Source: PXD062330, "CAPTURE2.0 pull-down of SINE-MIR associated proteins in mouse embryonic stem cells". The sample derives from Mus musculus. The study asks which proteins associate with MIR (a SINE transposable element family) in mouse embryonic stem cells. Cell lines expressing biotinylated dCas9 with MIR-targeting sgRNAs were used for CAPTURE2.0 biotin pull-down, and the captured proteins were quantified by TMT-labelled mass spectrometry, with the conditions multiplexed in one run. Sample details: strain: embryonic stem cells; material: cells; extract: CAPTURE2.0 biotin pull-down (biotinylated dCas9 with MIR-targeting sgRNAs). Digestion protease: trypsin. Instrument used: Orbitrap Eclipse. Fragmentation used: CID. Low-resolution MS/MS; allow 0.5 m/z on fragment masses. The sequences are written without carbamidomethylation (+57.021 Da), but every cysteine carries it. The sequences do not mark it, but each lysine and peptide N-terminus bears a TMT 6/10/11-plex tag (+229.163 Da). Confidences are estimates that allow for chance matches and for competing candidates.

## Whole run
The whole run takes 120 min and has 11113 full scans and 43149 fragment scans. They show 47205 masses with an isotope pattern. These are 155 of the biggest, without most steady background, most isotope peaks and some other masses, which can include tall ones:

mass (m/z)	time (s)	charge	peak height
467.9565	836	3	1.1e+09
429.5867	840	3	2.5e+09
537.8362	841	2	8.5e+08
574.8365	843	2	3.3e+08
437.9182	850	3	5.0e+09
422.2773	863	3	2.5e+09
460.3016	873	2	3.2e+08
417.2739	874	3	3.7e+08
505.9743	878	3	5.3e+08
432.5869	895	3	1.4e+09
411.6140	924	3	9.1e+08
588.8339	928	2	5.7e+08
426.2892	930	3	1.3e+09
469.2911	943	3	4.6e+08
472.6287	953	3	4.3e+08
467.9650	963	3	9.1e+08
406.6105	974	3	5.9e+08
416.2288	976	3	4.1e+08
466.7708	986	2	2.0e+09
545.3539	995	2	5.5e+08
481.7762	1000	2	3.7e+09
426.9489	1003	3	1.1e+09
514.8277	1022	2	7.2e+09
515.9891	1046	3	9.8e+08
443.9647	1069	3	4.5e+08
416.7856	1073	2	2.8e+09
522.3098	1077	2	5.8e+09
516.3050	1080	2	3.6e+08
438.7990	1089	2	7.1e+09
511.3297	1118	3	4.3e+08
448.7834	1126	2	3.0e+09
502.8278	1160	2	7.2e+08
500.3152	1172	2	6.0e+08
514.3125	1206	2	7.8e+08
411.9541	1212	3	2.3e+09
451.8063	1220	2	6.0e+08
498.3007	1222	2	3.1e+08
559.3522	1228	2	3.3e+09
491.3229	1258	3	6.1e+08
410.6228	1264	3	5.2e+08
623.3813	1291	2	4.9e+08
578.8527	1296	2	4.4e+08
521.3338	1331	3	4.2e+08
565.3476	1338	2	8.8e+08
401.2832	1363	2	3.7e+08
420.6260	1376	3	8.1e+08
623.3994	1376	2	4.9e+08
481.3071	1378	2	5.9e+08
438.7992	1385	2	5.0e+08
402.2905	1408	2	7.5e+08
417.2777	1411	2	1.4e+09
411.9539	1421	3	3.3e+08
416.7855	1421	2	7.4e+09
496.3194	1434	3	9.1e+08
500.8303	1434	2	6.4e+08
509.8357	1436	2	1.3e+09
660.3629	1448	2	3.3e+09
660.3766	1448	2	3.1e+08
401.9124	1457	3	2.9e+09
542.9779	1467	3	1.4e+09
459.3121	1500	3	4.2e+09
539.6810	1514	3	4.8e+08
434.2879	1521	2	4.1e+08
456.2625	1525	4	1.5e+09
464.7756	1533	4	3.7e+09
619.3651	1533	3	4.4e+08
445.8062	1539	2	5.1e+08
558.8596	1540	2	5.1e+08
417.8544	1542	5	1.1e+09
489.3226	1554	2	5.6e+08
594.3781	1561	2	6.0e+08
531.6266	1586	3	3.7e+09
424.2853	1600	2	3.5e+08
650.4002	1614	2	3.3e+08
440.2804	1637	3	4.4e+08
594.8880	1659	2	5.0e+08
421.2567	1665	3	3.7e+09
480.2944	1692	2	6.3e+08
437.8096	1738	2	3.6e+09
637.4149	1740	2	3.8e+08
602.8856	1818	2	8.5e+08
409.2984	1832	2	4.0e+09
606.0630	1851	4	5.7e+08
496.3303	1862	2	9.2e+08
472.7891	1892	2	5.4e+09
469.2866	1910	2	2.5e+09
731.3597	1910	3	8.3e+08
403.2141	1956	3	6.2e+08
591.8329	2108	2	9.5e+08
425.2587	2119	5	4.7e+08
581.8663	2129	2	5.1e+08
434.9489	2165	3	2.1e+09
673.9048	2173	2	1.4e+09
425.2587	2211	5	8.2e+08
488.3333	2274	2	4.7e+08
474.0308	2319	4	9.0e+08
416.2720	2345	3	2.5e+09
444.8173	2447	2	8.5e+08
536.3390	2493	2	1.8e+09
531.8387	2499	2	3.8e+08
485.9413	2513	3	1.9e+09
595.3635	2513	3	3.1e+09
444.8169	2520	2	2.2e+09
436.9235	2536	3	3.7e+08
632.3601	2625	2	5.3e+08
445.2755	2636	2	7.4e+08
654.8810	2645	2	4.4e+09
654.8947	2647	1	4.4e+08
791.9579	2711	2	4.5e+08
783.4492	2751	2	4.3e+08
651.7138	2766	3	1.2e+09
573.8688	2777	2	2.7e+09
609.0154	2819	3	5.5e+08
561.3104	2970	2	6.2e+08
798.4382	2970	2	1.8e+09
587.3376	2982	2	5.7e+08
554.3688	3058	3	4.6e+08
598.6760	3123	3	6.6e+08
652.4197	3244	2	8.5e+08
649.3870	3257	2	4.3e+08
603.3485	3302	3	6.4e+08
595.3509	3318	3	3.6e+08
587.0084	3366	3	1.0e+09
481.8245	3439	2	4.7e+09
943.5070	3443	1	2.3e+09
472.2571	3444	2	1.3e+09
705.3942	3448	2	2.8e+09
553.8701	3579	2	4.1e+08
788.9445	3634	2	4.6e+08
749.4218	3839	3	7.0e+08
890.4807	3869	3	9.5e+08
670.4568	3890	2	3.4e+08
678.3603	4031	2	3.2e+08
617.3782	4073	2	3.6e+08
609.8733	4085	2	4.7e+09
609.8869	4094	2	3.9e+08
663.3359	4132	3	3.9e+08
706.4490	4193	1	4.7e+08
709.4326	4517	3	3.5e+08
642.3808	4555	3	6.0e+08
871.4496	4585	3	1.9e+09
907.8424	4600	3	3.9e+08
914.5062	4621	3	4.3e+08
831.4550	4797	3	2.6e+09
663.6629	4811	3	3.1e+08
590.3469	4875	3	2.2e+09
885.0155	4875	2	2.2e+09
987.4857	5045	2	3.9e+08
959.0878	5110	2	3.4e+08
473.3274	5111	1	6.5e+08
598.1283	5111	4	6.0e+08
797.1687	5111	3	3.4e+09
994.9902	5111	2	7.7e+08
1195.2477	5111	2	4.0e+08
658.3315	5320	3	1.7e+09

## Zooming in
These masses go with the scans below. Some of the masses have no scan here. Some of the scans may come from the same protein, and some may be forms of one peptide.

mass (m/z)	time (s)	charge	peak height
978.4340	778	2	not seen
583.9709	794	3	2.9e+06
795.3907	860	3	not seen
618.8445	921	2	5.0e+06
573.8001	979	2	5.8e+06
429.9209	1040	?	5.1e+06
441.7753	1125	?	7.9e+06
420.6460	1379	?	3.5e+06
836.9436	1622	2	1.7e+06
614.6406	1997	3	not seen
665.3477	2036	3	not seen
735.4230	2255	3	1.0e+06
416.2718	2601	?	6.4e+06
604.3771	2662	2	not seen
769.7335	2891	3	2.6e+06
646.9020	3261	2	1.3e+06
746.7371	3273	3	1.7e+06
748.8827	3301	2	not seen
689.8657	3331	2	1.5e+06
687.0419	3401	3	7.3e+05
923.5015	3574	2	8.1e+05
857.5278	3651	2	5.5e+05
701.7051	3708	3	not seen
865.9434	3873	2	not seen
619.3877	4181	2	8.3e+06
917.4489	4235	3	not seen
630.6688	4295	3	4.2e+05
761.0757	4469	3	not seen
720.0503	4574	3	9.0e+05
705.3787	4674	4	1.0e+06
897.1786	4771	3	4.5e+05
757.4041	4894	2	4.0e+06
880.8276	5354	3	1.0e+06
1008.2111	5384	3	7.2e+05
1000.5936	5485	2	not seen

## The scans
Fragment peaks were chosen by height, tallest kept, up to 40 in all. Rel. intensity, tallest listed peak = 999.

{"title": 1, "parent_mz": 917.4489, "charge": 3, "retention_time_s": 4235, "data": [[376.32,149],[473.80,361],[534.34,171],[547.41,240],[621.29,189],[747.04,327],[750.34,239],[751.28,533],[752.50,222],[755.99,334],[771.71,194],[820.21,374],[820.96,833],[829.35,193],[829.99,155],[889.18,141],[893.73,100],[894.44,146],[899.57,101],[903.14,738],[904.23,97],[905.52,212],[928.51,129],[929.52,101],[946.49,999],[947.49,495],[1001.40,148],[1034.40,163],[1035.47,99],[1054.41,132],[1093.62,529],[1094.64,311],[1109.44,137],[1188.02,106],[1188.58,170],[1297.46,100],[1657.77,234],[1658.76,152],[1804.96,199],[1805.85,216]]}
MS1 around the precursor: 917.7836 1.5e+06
ID: QMDFPGESSSQSFFPVESGTK (99%)
Peak identities:
* 376.32 = y1
* 473.80 = y7^2
* 534.34 = y3
* 547.41 = y8^2
* 621.29 = y4
* 747.04 = b12-H2O^2
* 750.34 = y5
* 751.28 = b4
* 755.99 = b12^2
* 771.71 = y12^2
* 829.35 = b13^2
* 903.14 = b14^2
* 905.52 = b6
* 928.51 = y7-H2O
* 946.49 = y7
* 947.49 = y7 M+1
* 1001.40 = b16^2
* 1034.40 = b7
* 1035.47 = b7 M+1
* 1093.62 = y8
* 1094.64 = y8 M+1
* 1109.44 = b18^2
* 1188.02 = b20^2 or y20-H2O^2
* 1657.77 = b13
* 1658.76 = b13 M+1
* 1804.96 = b14
* 1805.85 = b14 M+1

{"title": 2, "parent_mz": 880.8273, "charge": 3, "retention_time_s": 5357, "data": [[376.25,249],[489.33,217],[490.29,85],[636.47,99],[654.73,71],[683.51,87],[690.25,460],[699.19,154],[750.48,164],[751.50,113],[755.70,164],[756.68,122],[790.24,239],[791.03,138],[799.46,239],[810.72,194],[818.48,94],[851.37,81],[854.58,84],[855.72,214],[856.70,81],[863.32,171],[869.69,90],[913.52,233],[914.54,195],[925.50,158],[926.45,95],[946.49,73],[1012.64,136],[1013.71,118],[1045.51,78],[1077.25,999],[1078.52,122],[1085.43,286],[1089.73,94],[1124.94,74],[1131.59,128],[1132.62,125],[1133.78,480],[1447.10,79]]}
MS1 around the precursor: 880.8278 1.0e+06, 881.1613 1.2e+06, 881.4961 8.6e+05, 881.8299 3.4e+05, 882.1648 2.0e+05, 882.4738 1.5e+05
ID: VILQLESPESALSMYNFLK (99%)
Peak identities:
* 376.25 = y1
* 489.33 = y2
* 490.29 = y2 M+1
* 636.47 = y3
* 683.51 = b4
* 690.25 = b11-H2O^2
* 699.19 = b11^2
* 750.48 = y4
* 755.70 = b12^2
* 855.72 = b14-H2O^2
* 913.52 = y5
* 925.50 = b6
* 926.45 = b6 M+1
* 946.49 = b15^2
* 1012.64 = b7
* 1131.59 = y7

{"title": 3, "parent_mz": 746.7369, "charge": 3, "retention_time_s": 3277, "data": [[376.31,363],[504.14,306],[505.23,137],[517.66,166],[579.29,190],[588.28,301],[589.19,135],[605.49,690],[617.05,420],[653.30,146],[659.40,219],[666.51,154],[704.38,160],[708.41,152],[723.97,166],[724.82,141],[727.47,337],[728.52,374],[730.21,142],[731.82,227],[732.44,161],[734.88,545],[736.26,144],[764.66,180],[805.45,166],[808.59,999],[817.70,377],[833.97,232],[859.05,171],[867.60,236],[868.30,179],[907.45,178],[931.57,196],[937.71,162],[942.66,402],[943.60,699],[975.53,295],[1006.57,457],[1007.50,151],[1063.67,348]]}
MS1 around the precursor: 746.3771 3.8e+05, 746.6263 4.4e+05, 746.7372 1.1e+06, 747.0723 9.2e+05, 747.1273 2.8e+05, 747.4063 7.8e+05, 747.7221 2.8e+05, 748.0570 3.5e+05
ID: LDSFSQVGPGSETVTQK (99%)
Peak identities:
* 376.31 = y1
* 504.14 = y2
* 505.23 = y2 M+1
* 588.28 = y9^2
* 605.49 = y3
* 617.05 = y10^2
* 653.30 = b11^2
* 666.51 = y11^2
* 704.38 = y4
* 708.41 = b12-H2O^2
* 805.45 = y5
* 808.59 = b14-H2O^2
* 817.70 = b14^2
* 859.05 = b15-H2O^2
* 868.30 = b15^2
* 907.45 = b6
* 1006.57 = b7
* 1007.50 = b7 M+1
* 1063.67 = b8

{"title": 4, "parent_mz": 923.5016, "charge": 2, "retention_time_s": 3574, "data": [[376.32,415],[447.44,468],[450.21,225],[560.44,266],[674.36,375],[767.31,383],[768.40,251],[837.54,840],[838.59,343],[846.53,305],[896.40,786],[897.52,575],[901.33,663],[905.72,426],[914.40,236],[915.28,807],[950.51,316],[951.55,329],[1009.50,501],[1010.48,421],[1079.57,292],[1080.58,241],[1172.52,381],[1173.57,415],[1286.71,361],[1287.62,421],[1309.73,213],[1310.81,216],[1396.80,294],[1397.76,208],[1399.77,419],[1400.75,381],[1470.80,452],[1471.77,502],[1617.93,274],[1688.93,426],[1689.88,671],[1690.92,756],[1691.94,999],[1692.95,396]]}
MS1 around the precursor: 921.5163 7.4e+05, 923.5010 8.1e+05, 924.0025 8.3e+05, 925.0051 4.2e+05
ID: GYSTEEIYNLAK (99%)
Peak identities:
* 376.32 = y1
* 447.44 = y2
* 450.21 = b2
* 560.44 = y3
* 674.36 = y4
* 767.31 = b5
* 837.54 = y5
* 838.59 = y5 M+1
* 896.40 = b6
* 897.52 = b6 M+1
* 914.40 = prec-H2O^2
* 950.51 = y6
* 1009.50 = b7
* 1079.57 = y7
* 1080.58 = y7 M+1
* 1172.52 = b8
* 1286.71 = b9
* 1309.73 = y9
* 1310.81 = y9 M+1
* 1396.80 = y10
* 1397.76 = y10 M+1
* 1399.77 = b10
* 1400.75 = b10 M+1
* 1470.80 = b11
* 1471.77 = b11 M+1

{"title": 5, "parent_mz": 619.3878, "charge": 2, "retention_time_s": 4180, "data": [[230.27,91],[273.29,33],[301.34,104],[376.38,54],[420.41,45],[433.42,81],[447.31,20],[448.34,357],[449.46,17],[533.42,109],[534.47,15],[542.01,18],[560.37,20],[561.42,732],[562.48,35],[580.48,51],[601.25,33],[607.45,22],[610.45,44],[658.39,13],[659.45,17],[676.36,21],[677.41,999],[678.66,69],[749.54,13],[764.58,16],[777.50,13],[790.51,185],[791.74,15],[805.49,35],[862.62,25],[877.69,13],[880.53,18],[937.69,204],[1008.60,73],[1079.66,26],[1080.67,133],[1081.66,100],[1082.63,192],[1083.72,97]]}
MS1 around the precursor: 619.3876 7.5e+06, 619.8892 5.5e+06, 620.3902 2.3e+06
ID: AFLPFGK (99%)
Peak identities:
* 273.29 = a1
* 301.34 = b1
* 376.38 = y1
* 420.41 = a2
* 433.42 = y2
* 448.34 = b2
* 449.46 = b2 M+1
* 533.42 = a3
* 561.42 = b3
* 580.48 = y3
* 610.45 = prec-H2O^2
* 677.41 = y4
* 790.51 = y5
* 805.49 = b5
* 862.62 = b6
* 937.69 = y6

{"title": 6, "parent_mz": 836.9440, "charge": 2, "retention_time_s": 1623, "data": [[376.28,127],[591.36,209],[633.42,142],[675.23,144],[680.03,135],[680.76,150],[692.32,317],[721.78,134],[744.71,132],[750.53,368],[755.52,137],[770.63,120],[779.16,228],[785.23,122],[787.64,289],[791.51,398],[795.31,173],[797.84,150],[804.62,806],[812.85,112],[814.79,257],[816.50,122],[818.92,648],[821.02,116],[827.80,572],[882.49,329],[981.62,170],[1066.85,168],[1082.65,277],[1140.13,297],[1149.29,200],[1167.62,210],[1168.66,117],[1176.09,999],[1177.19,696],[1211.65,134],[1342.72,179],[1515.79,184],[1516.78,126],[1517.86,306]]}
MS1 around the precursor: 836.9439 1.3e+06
ID: TMETVSSSSSAK (99%)
Peak identities:
* 376.28 = y1
* 591.36 = b3
* 692.32 = b4
* 791.51 = b5
* 827.80 = prec-H2O^2
* 882.49 = y7
* 981.62 = y8
* 1082.65 = y9
* 1211.65 = y10
* 1342.72 = y11

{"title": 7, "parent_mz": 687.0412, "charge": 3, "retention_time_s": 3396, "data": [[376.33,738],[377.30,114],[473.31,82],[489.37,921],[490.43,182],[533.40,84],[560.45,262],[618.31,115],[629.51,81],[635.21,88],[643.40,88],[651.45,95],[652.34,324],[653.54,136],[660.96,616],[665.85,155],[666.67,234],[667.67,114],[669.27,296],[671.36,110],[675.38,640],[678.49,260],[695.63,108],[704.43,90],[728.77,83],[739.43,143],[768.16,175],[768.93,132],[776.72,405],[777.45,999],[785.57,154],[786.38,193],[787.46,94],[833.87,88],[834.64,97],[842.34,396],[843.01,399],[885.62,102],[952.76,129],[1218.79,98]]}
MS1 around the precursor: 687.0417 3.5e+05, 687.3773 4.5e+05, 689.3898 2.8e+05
ID: LIETTSNMNSSYIK (90%)
Peak identities:
* 376.33 = y1
* 377.30 = y1 M+1
* 489.37 = y2
* 490.43 = y2 M+1
* 560.45 = b8^2
* 652.34 = y3
* 653.54 = y3 M+1
* 660.96 = b10^2
* 678.49 = y10-H2O^2
* 695.63 = b11-H2O^2
* 704.43 = b11^2
* 739.43 = y4
* 786.38 = b12^2
* 842.34 = b13^2

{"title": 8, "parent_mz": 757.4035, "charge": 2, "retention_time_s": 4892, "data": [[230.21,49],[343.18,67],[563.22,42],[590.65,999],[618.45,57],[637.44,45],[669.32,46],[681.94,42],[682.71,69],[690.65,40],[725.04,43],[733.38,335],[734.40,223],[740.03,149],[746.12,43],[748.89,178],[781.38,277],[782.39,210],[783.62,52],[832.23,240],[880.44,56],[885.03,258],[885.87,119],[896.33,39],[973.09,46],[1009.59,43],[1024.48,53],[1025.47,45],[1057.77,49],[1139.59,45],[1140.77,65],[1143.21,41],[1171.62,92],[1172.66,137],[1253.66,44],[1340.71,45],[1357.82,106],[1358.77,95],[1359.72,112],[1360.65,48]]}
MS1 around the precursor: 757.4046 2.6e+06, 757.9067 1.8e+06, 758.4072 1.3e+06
ID: LFQDFQMLSR (99%)
Peak identities:
* 343.18 = b1
* 618.45 = b3
* 733.38 = b4
* 781.38 = y6
* 880.44 = b5
* 896.33 = y7
* 1024.48 = y8
* 1139.59 = b7
* 1171.62 = y9

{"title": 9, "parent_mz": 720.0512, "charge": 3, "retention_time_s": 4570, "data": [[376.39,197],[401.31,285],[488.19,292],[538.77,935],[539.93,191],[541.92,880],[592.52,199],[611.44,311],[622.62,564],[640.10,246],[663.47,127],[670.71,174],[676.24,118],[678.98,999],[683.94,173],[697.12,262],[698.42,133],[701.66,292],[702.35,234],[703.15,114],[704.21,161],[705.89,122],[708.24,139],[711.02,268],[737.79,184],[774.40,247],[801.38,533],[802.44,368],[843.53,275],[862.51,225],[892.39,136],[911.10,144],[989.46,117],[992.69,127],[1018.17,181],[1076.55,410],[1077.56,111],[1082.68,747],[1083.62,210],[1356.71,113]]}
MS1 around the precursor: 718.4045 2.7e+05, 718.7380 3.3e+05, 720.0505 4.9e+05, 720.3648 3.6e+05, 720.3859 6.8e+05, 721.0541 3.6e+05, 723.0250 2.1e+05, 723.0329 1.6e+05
ID: YPDEQLTPENMPLILR (90%)
Peak identities:
* 401.31 = y3
* 538.77 = b7^2
* 541.92 = y9^2
* 592.52 = y10^2
* 611.44 = y5
* 640.10 = y11-H2O^2
* 774.40 = b11^2
* 862.51 = b5
* 992.69 = b15^2
* 1076.55 = b7
* 1077.56 = b7 M+1
* 1082.68 = y9
* 1083.62 = y9 M+1

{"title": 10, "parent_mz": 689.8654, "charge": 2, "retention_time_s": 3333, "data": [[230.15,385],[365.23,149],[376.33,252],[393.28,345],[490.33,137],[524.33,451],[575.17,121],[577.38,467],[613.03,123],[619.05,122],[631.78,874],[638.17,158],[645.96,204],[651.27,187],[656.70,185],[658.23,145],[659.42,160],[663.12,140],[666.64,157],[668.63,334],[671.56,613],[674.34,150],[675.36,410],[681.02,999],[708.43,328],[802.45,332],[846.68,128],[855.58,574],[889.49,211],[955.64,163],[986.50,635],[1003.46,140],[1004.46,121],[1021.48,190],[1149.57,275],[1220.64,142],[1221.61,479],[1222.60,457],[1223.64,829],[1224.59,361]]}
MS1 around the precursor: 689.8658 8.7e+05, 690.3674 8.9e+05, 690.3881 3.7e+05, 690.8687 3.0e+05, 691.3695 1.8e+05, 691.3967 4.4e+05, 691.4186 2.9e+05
ID: YMFMSNK (99%)
Peak identities:
* 365.23 = a1
* 376.33 = y1
* 393.28 = b1
* 490.33 = y2
* 524.33 = b2
* 577.38 = y3
* 671.56 = b3
* 681.02 = prec-H2O^2
* 708.43 = y4
* 802.45 = b4
* 855.58 = y5
* 889.49 = b5
* 986.50 = y6
* 1003.46 = b6

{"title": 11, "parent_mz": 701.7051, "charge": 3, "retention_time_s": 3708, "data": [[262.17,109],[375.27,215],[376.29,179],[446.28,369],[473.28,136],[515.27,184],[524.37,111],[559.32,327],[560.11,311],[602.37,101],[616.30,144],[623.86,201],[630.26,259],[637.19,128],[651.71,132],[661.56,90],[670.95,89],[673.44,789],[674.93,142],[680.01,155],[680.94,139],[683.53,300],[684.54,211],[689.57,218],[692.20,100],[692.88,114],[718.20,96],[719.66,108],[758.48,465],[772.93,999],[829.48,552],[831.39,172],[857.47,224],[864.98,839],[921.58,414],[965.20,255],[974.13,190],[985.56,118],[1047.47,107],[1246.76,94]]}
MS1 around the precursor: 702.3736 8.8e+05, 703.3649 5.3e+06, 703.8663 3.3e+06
ID: ENMNLSEAQVQALALSR (99%)
Peak identities:
* 262.17 = y2
* 375.27 = y3
* 446.28 = y4
* 473.28 = b2
* 524.37 = b7^2
* 559.32 = y5
* 623.86 = b9^2
* 630.26 = y6
* 637.19 = y12^2
* 673.44 = b10^2
* 718.20 = b4
* 758.48 = y7
* 772.93 = b12^2
* 829.48 = b13^2
* 831.39 = b5
* 857.47 = y8
* 864.98 = b14^2
* 921.58 = b15^2
* 965.20 = b16^2
* 985.56 = y9
* 1047.47 = b7

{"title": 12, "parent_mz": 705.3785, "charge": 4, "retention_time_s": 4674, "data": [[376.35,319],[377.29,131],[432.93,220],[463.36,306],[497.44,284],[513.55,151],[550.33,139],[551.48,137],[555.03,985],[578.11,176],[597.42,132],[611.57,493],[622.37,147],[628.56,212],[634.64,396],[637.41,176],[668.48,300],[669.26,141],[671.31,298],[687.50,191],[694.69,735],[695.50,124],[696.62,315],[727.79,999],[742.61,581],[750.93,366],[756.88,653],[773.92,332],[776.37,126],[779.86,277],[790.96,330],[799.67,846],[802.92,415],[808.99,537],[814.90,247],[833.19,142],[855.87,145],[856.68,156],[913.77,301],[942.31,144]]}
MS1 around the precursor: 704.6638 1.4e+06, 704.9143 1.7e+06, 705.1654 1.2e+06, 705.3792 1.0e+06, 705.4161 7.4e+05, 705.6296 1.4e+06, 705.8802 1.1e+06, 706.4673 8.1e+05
ID: AHLALEEDLNSEIQALDDVHK (99%)
Peak identities:
* 376.35 = y1
* 432.93 = b6^2
* 497.44 = b7^2
* 555.03 = b8^2
* 578.11 = y8^2
* 611.57 = b9^2
* 622.37 = b4
* 668.48 = b10^2
* 742.61 = y11^2
* 756.88 = y18^3
* 776.37 = b12^2
* 799.67 = y12^2
* 833.19 = b13^2
* 855.87 = y13^2
* 913.77 = y14^2

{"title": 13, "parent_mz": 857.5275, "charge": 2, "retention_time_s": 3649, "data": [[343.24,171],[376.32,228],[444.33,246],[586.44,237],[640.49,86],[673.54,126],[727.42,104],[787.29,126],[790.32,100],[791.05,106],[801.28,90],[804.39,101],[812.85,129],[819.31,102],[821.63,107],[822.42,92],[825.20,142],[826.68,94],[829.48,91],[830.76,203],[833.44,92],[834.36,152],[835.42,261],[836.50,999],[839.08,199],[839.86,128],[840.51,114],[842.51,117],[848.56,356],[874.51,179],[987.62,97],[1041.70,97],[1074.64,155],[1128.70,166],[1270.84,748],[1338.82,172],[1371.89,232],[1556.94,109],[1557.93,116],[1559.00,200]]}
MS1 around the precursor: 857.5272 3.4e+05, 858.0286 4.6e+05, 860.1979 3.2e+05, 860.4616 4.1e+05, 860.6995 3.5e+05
ID: LTPVSLSNSPIK (99%)
Peak identities:
* 343.24 = b1
* 376.32 = y1
* 444.33 = b2
* 586.44 = y3
* 640.49 = b4
* 673.54 = y4
* 727.42 = b5
* 840.51 = b6
* 848.56 = prec-H2O^2
* 874.51 = y6
* 987.62 = y7
* 1041.70 = b8
* 1074.64 = y8
* 1128.70 = b9
* 1270.84 = y10
* 1338.82 = b11
* 1371.89 = y11

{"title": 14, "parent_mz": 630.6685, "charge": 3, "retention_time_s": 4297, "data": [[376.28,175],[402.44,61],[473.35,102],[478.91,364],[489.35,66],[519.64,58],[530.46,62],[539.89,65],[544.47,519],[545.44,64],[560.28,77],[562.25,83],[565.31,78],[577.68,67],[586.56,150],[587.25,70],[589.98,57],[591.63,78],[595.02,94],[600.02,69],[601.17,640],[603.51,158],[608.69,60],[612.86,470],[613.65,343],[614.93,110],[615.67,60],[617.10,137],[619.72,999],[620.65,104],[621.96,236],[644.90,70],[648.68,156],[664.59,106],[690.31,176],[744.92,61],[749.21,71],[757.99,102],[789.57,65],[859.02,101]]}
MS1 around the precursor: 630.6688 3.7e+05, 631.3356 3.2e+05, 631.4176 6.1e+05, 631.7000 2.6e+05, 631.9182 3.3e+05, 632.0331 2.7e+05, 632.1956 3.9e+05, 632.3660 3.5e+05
ID: AHILYEMLAGCVQR (99%)
Peak identities:
* 478.91 = b6^2
* 544.47 = b7^2
* 562.25 = y4
* 601.17 = b8^2
* 664.59 = b4
* 690.31 = y6
* 744.92 = b11^2

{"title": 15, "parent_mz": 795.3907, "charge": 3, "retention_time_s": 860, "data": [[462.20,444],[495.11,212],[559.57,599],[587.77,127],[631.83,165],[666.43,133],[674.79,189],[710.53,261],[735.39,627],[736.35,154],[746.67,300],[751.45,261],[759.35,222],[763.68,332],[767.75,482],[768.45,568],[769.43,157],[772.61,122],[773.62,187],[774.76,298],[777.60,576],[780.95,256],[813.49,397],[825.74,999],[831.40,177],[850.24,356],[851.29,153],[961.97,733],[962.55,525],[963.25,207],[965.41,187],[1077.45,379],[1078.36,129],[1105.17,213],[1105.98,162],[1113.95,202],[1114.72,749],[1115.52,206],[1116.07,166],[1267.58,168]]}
ID: AKTTQEGSSADDTGDTEGR (99%)
Peak identities:
* 462.20 = y4
* 495.11 = b5^2
* 559.57 = b6^2
* 587.77 = b7^2
* 631.83 = b8^2
* 674.79 = b9^2
* 710.53 = b10^2
* 735.39 = y7
* 736.35 = y7 M+1
* 767.75 = b11^2
* 813.49 = y16^2
* 825.74 = b12^2
* 850.24 = y8
* 851.29 = y8 M+1
* 961.97 = b15^2
* 965.41 = y9
* 1077.45 = b17^2
* 1267.58 = y13

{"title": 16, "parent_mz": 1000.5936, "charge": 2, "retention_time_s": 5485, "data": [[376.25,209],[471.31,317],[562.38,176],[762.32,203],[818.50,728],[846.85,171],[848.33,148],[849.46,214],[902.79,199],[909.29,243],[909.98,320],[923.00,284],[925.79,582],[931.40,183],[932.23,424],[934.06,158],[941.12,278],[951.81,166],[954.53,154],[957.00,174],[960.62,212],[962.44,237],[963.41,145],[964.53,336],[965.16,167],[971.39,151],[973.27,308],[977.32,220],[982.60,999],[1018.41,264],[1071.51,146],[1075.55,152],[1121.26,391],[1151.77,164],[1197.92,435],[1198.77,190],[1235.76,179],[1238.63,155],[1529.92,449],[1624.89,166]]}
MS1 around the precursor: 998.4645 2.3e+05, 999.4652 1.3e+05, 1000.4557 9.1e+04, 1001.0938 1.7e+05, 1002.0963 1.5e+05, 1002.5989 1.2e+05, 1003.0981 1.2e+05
ID: IQPLEDIISTVWK (99%)
Peak identities:
* 376.25 = y1
* 471.31 = b2
* 562.38 = y2
* 762.32 = y4
* 849.46 = y5
* 925.79 = b6
* 962.44 = y6
* 963.41 = y6 M+1
* 1075.55 = y7
* 1151.77 = b8
* 1238.63 = b9
* 1529.92 = y11
* 1624.89 = b12

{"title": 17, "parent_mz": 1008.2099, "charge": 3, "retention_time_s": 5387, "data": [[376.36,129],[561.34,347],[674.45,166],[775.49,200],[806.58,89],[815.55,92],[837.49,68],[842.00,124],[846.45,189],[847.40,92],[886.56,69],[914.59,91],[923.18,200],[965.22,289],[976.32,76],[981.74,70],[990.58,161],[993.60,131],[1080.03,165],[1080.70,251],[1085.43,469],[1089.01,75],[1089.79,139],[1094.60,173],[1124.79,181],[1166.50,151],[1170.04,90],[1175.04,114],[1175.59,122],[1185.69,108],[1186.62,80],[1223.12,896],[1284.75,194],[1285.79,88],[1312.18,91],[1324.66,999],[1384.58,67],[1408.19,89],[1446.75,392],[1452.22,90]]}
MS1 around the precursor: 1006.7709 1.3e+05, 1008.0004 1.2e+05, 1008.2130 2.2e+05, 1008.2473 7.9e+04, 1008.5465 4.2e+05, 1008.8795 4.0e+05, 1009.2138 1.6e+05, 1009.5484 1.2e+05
ID: LVTVDEIGEVEESADITFATLNAK (90%)
Peak identities:
* 376.36 = y1
* 561.34 = y3
* 674.45 = y4
* 775.49 = y5
* 806.58 = b13-H2O^2
* 815.55 = b13^2
* 842.00 = b14-H2O^2
* 846.45 = y6
* 847.40 = y6 M+1
* 886.56 = b6
* 965.22 = b16^2
* 981.74 = b7-H2O
* 993.60 = y7
* 1080.03 = b18-H2O^2
* 1089.01 = b18^2
* 1094.60 = y8
* 1124.79 = b19^2 or y19-H2O^2
* 1175.59 = b20^2
* 1185.69 = b9
* 1186.62 = b9 M+1
* 1223.12 = b21-H2O^2
* 1284.75 = b10
* 1285.79 = b10 M+1
* 1324.66 = b23^2

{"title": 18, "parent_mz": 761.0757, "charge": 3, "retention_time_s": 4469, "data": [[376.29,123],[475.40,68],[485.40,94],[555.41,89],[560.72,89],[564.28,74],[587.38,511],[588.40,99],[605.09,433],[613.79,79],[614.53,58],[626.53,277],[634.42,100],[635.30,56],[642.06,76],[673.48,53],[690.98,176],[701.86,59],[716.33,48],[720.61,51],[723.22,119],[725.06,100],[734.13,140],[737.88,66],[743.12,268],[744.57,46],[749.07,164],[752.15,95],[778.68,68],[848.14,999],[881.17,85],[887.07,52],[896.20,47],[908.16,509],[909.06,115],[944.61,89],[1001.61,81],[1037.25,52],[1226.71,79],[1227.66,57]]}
ID: ESEEMSVVFISNLPNK (60%)
Peak identities:
* 376.29 = y1
* 560.72 = b8^2
* 587.38 = y3
* 588.40 = y3 M+1
* 634.42 = b9^2
* 690.98 = b10^2
* 734.13 = b11^2
* 848.14 = b13^2
* 944.61 = b15-H2O^2

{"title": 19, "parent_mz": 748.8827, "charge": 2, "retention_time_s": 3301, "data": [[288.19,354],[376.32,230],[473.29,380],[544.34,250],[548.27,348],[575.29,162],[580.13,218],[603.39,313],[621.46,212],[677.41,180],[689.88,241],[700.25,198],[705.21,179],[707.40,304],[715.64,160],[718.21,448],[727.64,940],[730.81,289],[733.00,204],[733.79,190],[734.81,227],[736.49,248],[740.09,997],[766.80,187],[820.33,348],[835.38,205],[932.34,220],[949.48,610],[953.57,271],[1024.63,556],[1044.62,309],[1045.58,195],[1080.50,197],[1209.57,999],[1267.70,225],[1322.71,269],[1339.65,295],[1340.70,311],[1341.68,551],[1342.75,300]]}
ID: NEAYLEMELR (99%)
Peak identities:
* 288.19 = y2
* 473.29 = b2
* 544.34 = b3
* 548.27 = y4
* 677.41 = y5
* 707.40 = b4
* 740.09 = prec-H2O^2
* 820.33 = b5
* 949.48 = b6
* 953.57 = y7
* 1024.63 = y8
* 1080.50 = b7
* 1209.57 = b8
* 1322.71 = b9

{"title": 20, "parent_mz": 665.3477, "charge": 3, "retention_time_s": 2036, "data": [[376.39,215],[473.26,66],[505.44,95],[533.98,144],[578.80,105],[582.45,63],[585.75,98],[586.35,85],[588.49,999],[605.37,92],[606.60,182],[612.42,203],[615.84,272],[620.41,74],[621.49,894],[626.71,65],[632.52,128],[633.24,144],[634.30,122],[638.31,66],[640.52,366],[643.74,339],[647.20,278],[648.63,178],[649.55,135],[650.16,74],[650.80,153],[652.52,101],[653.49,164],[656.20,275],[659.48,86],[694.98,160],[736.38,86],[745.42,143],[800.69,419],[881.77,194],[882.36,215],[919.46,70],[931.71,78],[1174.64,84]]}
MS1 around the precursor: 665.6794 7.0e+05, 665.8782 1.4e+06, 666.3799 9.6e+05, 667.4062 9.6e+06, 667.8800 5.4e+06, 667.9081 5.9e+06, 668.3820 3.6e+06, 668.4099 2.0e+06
ID: SAEESPSGTLEATEK (90%)
Peak identities:
* 376.39 = y1
* 505.44 = y2
* 585.75 = b10-H2O^2
* 606.60 = y3
* 650.16 = b11-H2O^2
* 694.98 = b12^2
* 736.38 = b13-H2O^2
* 745.42 = b13^2
* 800.69 = b14-H2O^2
* 919.46 = y6

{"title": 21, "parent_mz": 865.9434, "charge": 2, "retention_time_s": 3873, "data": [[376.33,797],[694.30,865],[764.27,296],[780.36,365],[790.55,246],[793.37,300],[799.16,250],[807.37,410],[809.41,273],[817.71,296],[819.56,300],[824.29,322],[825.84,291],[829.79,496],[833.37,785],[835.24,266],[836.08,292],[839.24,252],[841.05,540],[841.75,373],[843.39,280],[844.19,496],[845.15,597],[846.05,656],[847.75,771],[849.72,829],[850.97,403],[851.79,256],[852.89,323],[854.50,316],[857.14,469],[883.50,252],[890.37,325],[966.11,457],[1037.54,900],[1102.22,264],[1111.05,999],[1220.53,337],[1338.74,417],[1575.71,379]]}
ID: YWDLMNSSEK (99%)
Peak identities:
* 376.33 = y1
* 694.30 = b3
* 793.37 = y5
* 807.37 = b4
* 857.14 = prec-H2O^2
* 1037.54 = y7
* 1338.74 = y9

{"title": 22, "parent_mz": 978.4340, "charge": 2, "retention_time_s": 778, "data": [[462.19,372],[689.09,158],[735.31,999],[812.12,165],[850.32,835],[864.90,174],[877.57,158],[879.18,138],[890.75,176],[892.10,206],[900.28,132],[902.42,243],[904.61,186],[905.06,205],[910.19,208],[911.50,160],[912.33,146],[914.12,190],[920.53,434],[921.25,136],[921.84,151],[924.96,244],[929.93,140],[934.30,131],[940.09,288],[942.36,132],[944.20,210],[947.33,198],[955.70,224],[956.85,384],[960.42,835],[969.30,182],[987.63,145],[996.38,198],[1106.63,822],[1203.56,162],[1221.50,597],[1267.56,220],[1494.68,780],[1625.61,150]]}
Against scan 15, the neutral mass is about 428.30 Da lighter. Shared peaks include that scan's y4, y7, y8 and y13.
ID: TTQEGSSADDTGDTEGR (90%)
Peak identities:
* 462.19 = y4
* 735.31 = y7
* 850.32 = y8
* 902.42 = b7-H2O
* 920.53 = b7
* 947.33 = y9-H2O
* 969.30 = prec-H2O^2
* 1106.63 = b9
* 1203.56 = b10-H2O
* 1221.50 = b10
* 1267.56 = y13
* 1494.68 = b13
* 1625.61 = y16

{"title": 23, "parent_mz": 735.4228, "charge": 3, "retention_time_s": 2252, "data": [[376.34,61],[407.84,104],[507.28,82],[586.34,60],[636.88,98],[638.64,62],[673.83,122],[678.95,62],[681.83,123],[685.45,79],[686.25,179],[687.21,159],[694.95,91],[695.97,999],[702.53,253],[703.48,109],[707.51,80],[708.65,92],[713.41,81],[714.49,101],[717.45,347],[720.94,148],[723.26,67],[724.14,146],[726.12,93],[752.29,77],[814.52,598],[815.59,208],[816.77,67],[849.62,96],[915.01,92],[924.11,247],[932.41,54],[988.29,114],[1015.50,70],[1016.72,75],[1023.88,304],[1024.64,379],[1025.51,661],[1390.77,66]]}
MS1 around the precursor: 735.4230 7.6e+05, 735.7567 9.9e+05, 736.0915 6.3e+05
ID: QSQETETKPPIMK (99%)
Peak identities:
* 376.34 = y1
* 407.84 = y5^2
* 507.28 = y2
* 586.34 = y6^2
* 636.88 = y7^2
* 685.45 = b4-NH3
* 695.97 = b8^2
* 702.53 = b4
* 703.48 = b4 M+1
* 717.45 = y4
* 752.29 = y9^2
* 814.52 = y5
* 815.59 = y5 M+1
* 849.62 = b11^2
* 915.01 = b12^2 or y12-H2O^2
* 924.11 = y12^2
* 932.41 = b6
* 1015.50 = b7-H2O
* 1390.77 = b8

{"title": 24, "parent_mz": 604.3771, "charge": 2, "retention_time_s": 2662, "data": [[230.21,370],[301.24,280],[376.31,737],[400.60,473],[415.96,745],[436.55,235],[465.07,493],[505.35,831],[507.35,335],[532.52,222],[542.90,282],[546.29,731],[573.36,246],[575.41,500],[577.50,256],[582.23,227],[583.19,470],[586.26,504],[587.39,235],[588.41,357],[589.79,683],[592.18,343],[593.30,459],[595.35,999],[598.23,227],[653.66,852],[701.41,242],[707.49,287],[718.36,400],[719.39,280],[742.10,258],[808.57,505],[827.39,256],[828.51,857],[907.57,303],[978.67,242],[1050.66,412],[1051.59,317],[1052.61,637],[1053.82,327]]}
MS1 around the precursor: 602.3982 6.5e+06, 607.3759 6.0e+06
ID: AVTSIMK (99%)
Peak identities:
* 301.24 = b1
* 376.31 = y1
* 507.35 = y2
* 588.41 = b4
* 595.35 = prec-H2O^2
* 701.41 = b5
* 707.49 = y4
* 808.57 = y5
* 907.57 = y6

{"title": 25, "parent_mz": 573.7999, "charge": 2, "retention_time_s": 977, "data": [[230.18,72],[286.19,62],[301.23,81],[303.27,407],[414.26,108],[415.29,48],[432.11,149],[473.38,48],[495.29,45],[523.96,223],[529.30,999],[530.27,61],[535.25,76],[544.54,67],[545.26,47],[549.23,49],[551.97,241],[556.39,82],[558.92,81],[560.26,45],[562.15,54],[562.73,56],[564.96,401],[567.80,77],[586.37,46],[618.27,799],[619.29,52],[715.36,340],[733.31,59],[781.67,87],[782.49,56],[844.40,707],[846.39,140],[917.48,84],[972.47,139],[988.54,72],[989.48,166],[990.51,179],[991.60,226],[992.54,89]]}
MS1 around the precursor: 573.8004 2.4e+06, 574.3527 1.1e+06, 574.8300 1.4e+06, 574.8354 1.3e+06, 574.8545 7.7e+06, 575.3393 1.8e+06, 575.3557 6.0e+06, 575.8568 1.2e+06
ID: AIDGEEQR (99%)
Peak identities:
* 286.19 = y2-NH3
* 301.23 = b1
* 303.27 = y2
* 414.26 = b2
* 432.11 = y3
* 529.30 = b3
* 530.27 = b3 M+1
* 564.96 = prec-H2O^2
* 586.37 = b4
* 618.27 = y5
* 619.29 = y5 M+1
* 715.36 = b5
* 733.31 = y6
* 844.40 = b6
* 846.39 = y7
* 972.47 = b7

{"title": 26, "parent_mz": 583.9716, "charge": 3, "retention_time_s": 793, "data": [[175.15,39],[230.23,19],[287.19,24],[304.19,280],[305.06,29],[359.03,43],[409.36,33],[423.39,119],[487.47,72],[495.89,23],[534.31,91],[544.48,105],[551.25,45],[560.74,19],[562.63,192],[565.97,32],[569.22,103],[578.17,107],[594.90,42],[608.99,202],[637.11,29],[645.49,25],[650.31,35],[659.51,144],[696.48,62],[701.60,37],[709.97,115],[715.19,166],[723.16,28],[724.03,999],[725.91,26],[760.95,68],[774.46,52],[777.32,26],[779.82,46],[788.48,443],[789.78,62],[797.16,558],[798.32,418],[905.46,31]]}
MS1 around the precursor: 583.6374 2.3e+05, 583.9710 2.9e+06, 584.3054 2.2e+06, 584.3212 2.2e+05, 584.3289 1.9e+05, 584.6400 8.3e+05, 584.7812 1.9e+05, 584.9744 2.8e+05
ID: EKEQNETEER (99%)
Peak identities:
* 175.15 = y1
* 287.19 = y2-NH3
* 304.19 = y2
* 423.39 = b3^2
* 487.47 = b4^2
* 534.31 = y4
* 544.48 = b5^2
* 578.17 = prec-H2O^3
* 608.99 = b6^2
* 659.51 = b7^2
* 696.48 = y9^2
* 715.19 = b8-H2O^2
* 724.03 = b8^2
* 777.32 = y6
* 788.48 = b9^2
* 905.46 = y7

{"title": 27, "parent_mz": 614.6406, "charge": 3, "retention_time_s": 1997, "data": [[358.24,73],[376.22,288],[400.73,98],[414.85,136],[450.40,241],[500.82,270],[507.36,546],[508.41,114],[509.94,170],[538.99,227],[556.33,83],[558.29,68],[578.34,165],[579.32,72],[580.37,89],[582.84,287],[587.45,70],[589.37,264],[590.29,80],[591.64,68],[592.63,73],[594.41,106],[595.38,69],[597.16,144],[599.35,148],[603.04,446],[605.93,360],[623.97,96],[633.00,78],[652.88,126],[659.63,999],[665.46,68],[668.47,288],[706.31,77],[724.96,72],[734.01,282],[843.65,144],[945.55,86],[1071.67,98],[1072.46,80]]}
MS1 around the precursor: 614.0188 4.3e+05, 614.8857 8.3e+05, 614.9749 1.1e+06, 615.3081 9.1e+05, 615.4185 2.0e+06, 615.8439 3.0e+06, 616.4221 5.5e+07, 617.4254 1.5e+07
ID: QAADNSEMTSAMK (99%)
Peak identities:
* 376.22 = y1
* 507.36 = y2
* 508.41 = y2 M+1
* 538.99 = b8^2
* 578.34 = y3
* 579.32 = y3 M+1
* 580.37 = b9-H2O^2
* 587.45 = a4
* 589.37 = b9^2
* 597.16 = b4-H2O
* 623.97 = b10-H2O^2
* 633.00 = b10^2
* 659.63 = b11-H2O^2
* 665.46 = y4
* 668.47 = b11^2
* 724.96 = b12-H2O^2
* 734.01 = b12^2 or y12-H2O^2
* 945.55 = b7

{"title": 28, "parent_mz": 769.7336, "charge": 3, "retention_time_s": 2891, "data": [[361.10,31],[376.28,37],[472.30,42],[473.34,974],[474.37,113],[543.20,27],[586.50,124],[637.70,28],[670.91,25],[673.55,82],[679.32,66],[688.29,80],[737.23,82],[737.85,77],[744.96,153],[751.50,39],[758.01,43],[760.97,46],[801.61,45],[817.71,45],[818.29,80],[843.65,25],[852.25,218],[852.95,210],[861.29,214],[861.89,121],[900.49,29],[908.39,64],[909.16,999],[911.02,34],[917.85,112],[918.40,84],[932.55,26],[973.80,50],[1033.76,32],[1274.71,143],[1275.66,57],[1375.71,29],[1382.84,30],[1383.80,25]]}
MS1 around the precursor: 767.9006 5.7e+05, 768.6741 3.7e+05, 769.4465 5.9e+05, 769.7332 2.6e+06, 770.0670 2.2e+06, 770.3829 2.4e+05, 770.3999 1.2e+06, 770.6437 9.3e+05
ID: AATENSENDITMQSLPK (99%)
Peak identities:
* 376.28 = y1
* 473.34 = b3 or y2
* 586.50 = y3
* 673.55 = y4
* 688.29 = b11^2 or y10^2
* 744.96 = b12-H2O^2
* 801.61 = y5
* 818.29 = b13^2
* 861.29 = b14^2
* 909.16 = b15-H2O^2 or y14-H2O^2
* 917.85 = y14^2 or b15^2
* 1033.76 = y7
* 1274.71 = b10
* 1275.66 = b10 M+1
* 1375.71 = b11

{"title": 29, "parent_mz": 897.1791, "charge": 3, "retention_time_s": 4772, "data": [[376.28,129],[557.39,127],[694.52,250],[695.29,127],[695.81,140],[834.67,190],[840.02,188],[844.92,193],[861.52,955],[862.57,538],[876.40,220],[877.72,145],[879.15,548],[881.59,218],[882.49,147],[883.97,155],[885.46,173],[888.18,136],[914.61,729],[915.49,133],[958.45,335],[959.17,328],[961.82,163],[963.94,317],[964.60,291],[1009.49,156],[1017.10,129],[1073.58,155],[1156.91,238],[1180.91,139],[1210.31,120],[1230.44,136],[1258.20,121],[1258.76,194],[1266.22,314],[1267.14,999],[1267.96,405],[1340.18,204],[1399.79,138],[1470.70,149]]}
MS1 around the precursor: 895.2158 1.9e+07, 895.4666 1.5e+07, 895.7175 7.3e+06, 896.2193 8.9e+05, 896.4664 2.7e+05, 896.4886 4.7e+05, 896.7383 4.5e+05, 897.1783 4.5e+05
ID: GYSTEEIYNLAKPFGALK with an M+1 precursor (65%)
Peak identities:
* 376.28 = y1
* 861.52 = y6
* 862.57 = y6 M+1
* 914.61 = b12^2
* 961.82 = y13^2
* 1009.49 = b7
* 1017.10 = y14-H2O^2
* 1399.79 = b10
* 1470.70 = b11

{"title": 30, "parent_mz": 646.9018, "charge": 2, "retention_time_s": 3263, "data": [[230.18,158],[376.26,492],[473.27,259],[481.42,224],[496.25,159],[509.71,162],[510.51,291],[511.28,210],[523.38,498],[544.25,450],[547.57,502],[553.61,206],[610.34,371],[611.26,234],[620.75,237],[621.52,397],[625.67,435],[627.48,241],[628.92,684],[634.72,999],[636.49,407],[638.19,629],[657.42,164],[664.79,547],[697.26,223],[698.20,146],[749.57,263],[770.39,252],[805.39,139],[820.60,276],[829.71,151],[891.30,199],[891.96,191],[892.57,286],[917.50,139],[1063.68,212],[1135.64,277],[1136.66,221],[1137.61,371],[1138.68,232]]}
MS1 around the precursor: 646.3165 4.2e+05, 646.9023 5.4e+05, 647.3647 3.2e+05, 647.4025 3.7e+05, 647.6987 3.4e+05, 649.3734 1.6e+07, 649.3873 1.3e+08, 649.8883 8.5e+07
ID: NEAIIFK (98%)
Peak identities:
* 376.26 = y1
* 473.27 = b2
* 523.38 = y2
* 544.25 = b3
* 636.49 = y3
* 638.19 = prec-H2O^2
* 657.42 = b4
* 749.57 = y4
* 770.39 = b5
* 820.60 = y5
* 917.50 = b6

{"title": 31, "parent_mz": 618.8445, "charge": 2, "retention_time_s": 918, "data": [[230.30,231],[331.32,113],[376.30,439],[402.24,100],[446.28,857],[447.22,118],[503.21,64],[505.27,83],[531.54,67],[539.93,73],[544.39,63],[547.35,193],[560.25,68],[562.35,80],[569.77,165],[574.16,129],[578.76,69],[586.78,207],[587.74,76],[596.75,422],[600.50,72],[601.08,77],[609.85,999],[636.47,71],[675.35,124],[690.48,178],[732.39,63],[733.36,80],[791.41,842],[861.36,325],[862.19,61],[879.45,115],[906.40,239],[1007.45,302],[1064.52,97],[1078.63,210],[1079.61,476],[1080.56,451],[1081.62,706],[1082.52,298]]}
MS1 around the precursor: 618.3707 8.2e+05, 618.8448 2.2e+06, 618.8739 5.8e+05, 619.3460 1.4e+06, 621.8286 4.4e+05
ID: TDTAGGEK (99%)
Peak identities:
* 331.32 = b1
* 376.30 = y1
* 446.28 = b2
* 447.22 = b2 M+1
* 505.27 = y2
* 544.39 = y3-H2O
* 547.35 = b3
* 562.35 = y3
* 600.50 = b4-H2O
* 609.85 = prec-H2O^2
* 675.35 = b5
* 690.48 = y5
* 732.39 = b6
* 791.41 = y6
* 861.36 = b7
* 862.19 = b7 M+1
* 906.40 = y7

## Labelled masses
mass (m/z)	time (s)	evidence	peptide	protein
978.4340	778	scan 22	TTQEGSSADDTGDTEGR	Atrx
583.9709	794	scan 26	EKEQNETEER	Znf638
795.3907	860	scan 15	AKTTQEGSSADDTGDTEGR	Atrx
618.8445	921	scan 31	TDTAGGEK	Atrx
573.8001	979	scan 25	AIDGEEQR	Atrx
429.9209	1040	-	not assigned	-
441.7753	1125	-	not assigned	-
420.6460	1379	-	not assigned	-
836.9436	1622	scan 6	TMETVSSSSSAK	Znf638
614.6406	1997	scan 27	QAADNSEMTSAMK	Atrx
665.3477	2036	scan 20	SAEESPSGTLEATEK	Znf638
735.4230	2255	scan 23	QSQETETKPPIMK	Znf638
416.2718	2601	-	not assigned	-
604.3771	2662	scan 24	AVTSIMK	Znf638
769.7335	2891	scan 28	AATENSENDITMQSLPK	Atrx
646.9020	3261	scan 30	NEAIIFK	Znf638
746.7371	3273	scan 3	LDSFSQVGPGSETVTQK	Znf638
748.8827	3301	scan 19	NEAYLEMELR	Znf638
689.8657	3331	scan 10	YMFMSNK	Znf638
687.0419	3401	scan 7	LIETTSNMNSSYIK	Atrx
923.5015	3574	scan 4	GYSTEEIYNLAK	Znf638
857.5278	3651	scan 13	LTPVSLSNSPIK	Atrx
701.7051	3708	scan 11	ENMNLSEAQVQALALSR	Atrx
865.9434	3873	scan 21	YWDLMNSSEK	Gtpbp4
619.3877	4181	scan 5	AFLPFGK	Znf638
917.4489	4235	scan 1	QMDFPGESSSQSFFPVESGTK	Znf638
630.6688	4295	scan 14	AHILYEMLAGCVQR	Atrx
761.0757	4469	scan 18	ESEEMSVVFISNLPNK (uncertain)	Znf638, if the peptide is right
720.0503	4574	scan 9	YPDEQLTPENMPLILR	Znf638
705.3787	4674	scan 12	AHLALEEDLNSEIQALDDVHK	Atrx
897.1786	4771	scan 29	GYSTEEIYNLAKPFGALK with an M+1 precursor (uncertain)	Znf638, if the peptide is right
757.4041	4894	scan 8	LFQDFQMLSR	Atrx
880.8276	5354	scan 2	VILQLESPESALSMYNFLK	Znf638
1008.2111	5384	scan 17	LVTVDEIGEVEESADITFATLNAK	Znf638
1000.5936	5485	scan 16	IQPLEDIISTVWK	Atrx

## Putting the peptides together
- Scans 1, 2, 3, 4, 5, 6, 9, 10, 17, 19, 20, 23, 24, 26 and 30: 15 peptides of Zinc finger protein 638 (Znf638, Q61464). These scans cover residues 160-175, 271-291, 696-702, 713-722, 724-730, 783-794, 877-891, 913-924, 1034-1040, 1043-1061, 1332-1338, 1486-1498, 1673-1696, 1805-1821 and 1948-1957 of its 1960 residues. Scans 18 and 29 may belong here too.
- Scans 7, 8, 11, 12, 13, 14, 15, 16, 22, 25, 27, 28 and 31: 13 peptides of Transcriptional regulator ATRX (Atrx, Q61687). These scans cover residues 106-122, 360-373, 377-389, 406-426, 469-476, 582-593, 847-865, 1017-1024, 1789-1802, 1857-1866 and 2330-2359 of its 2476 residues.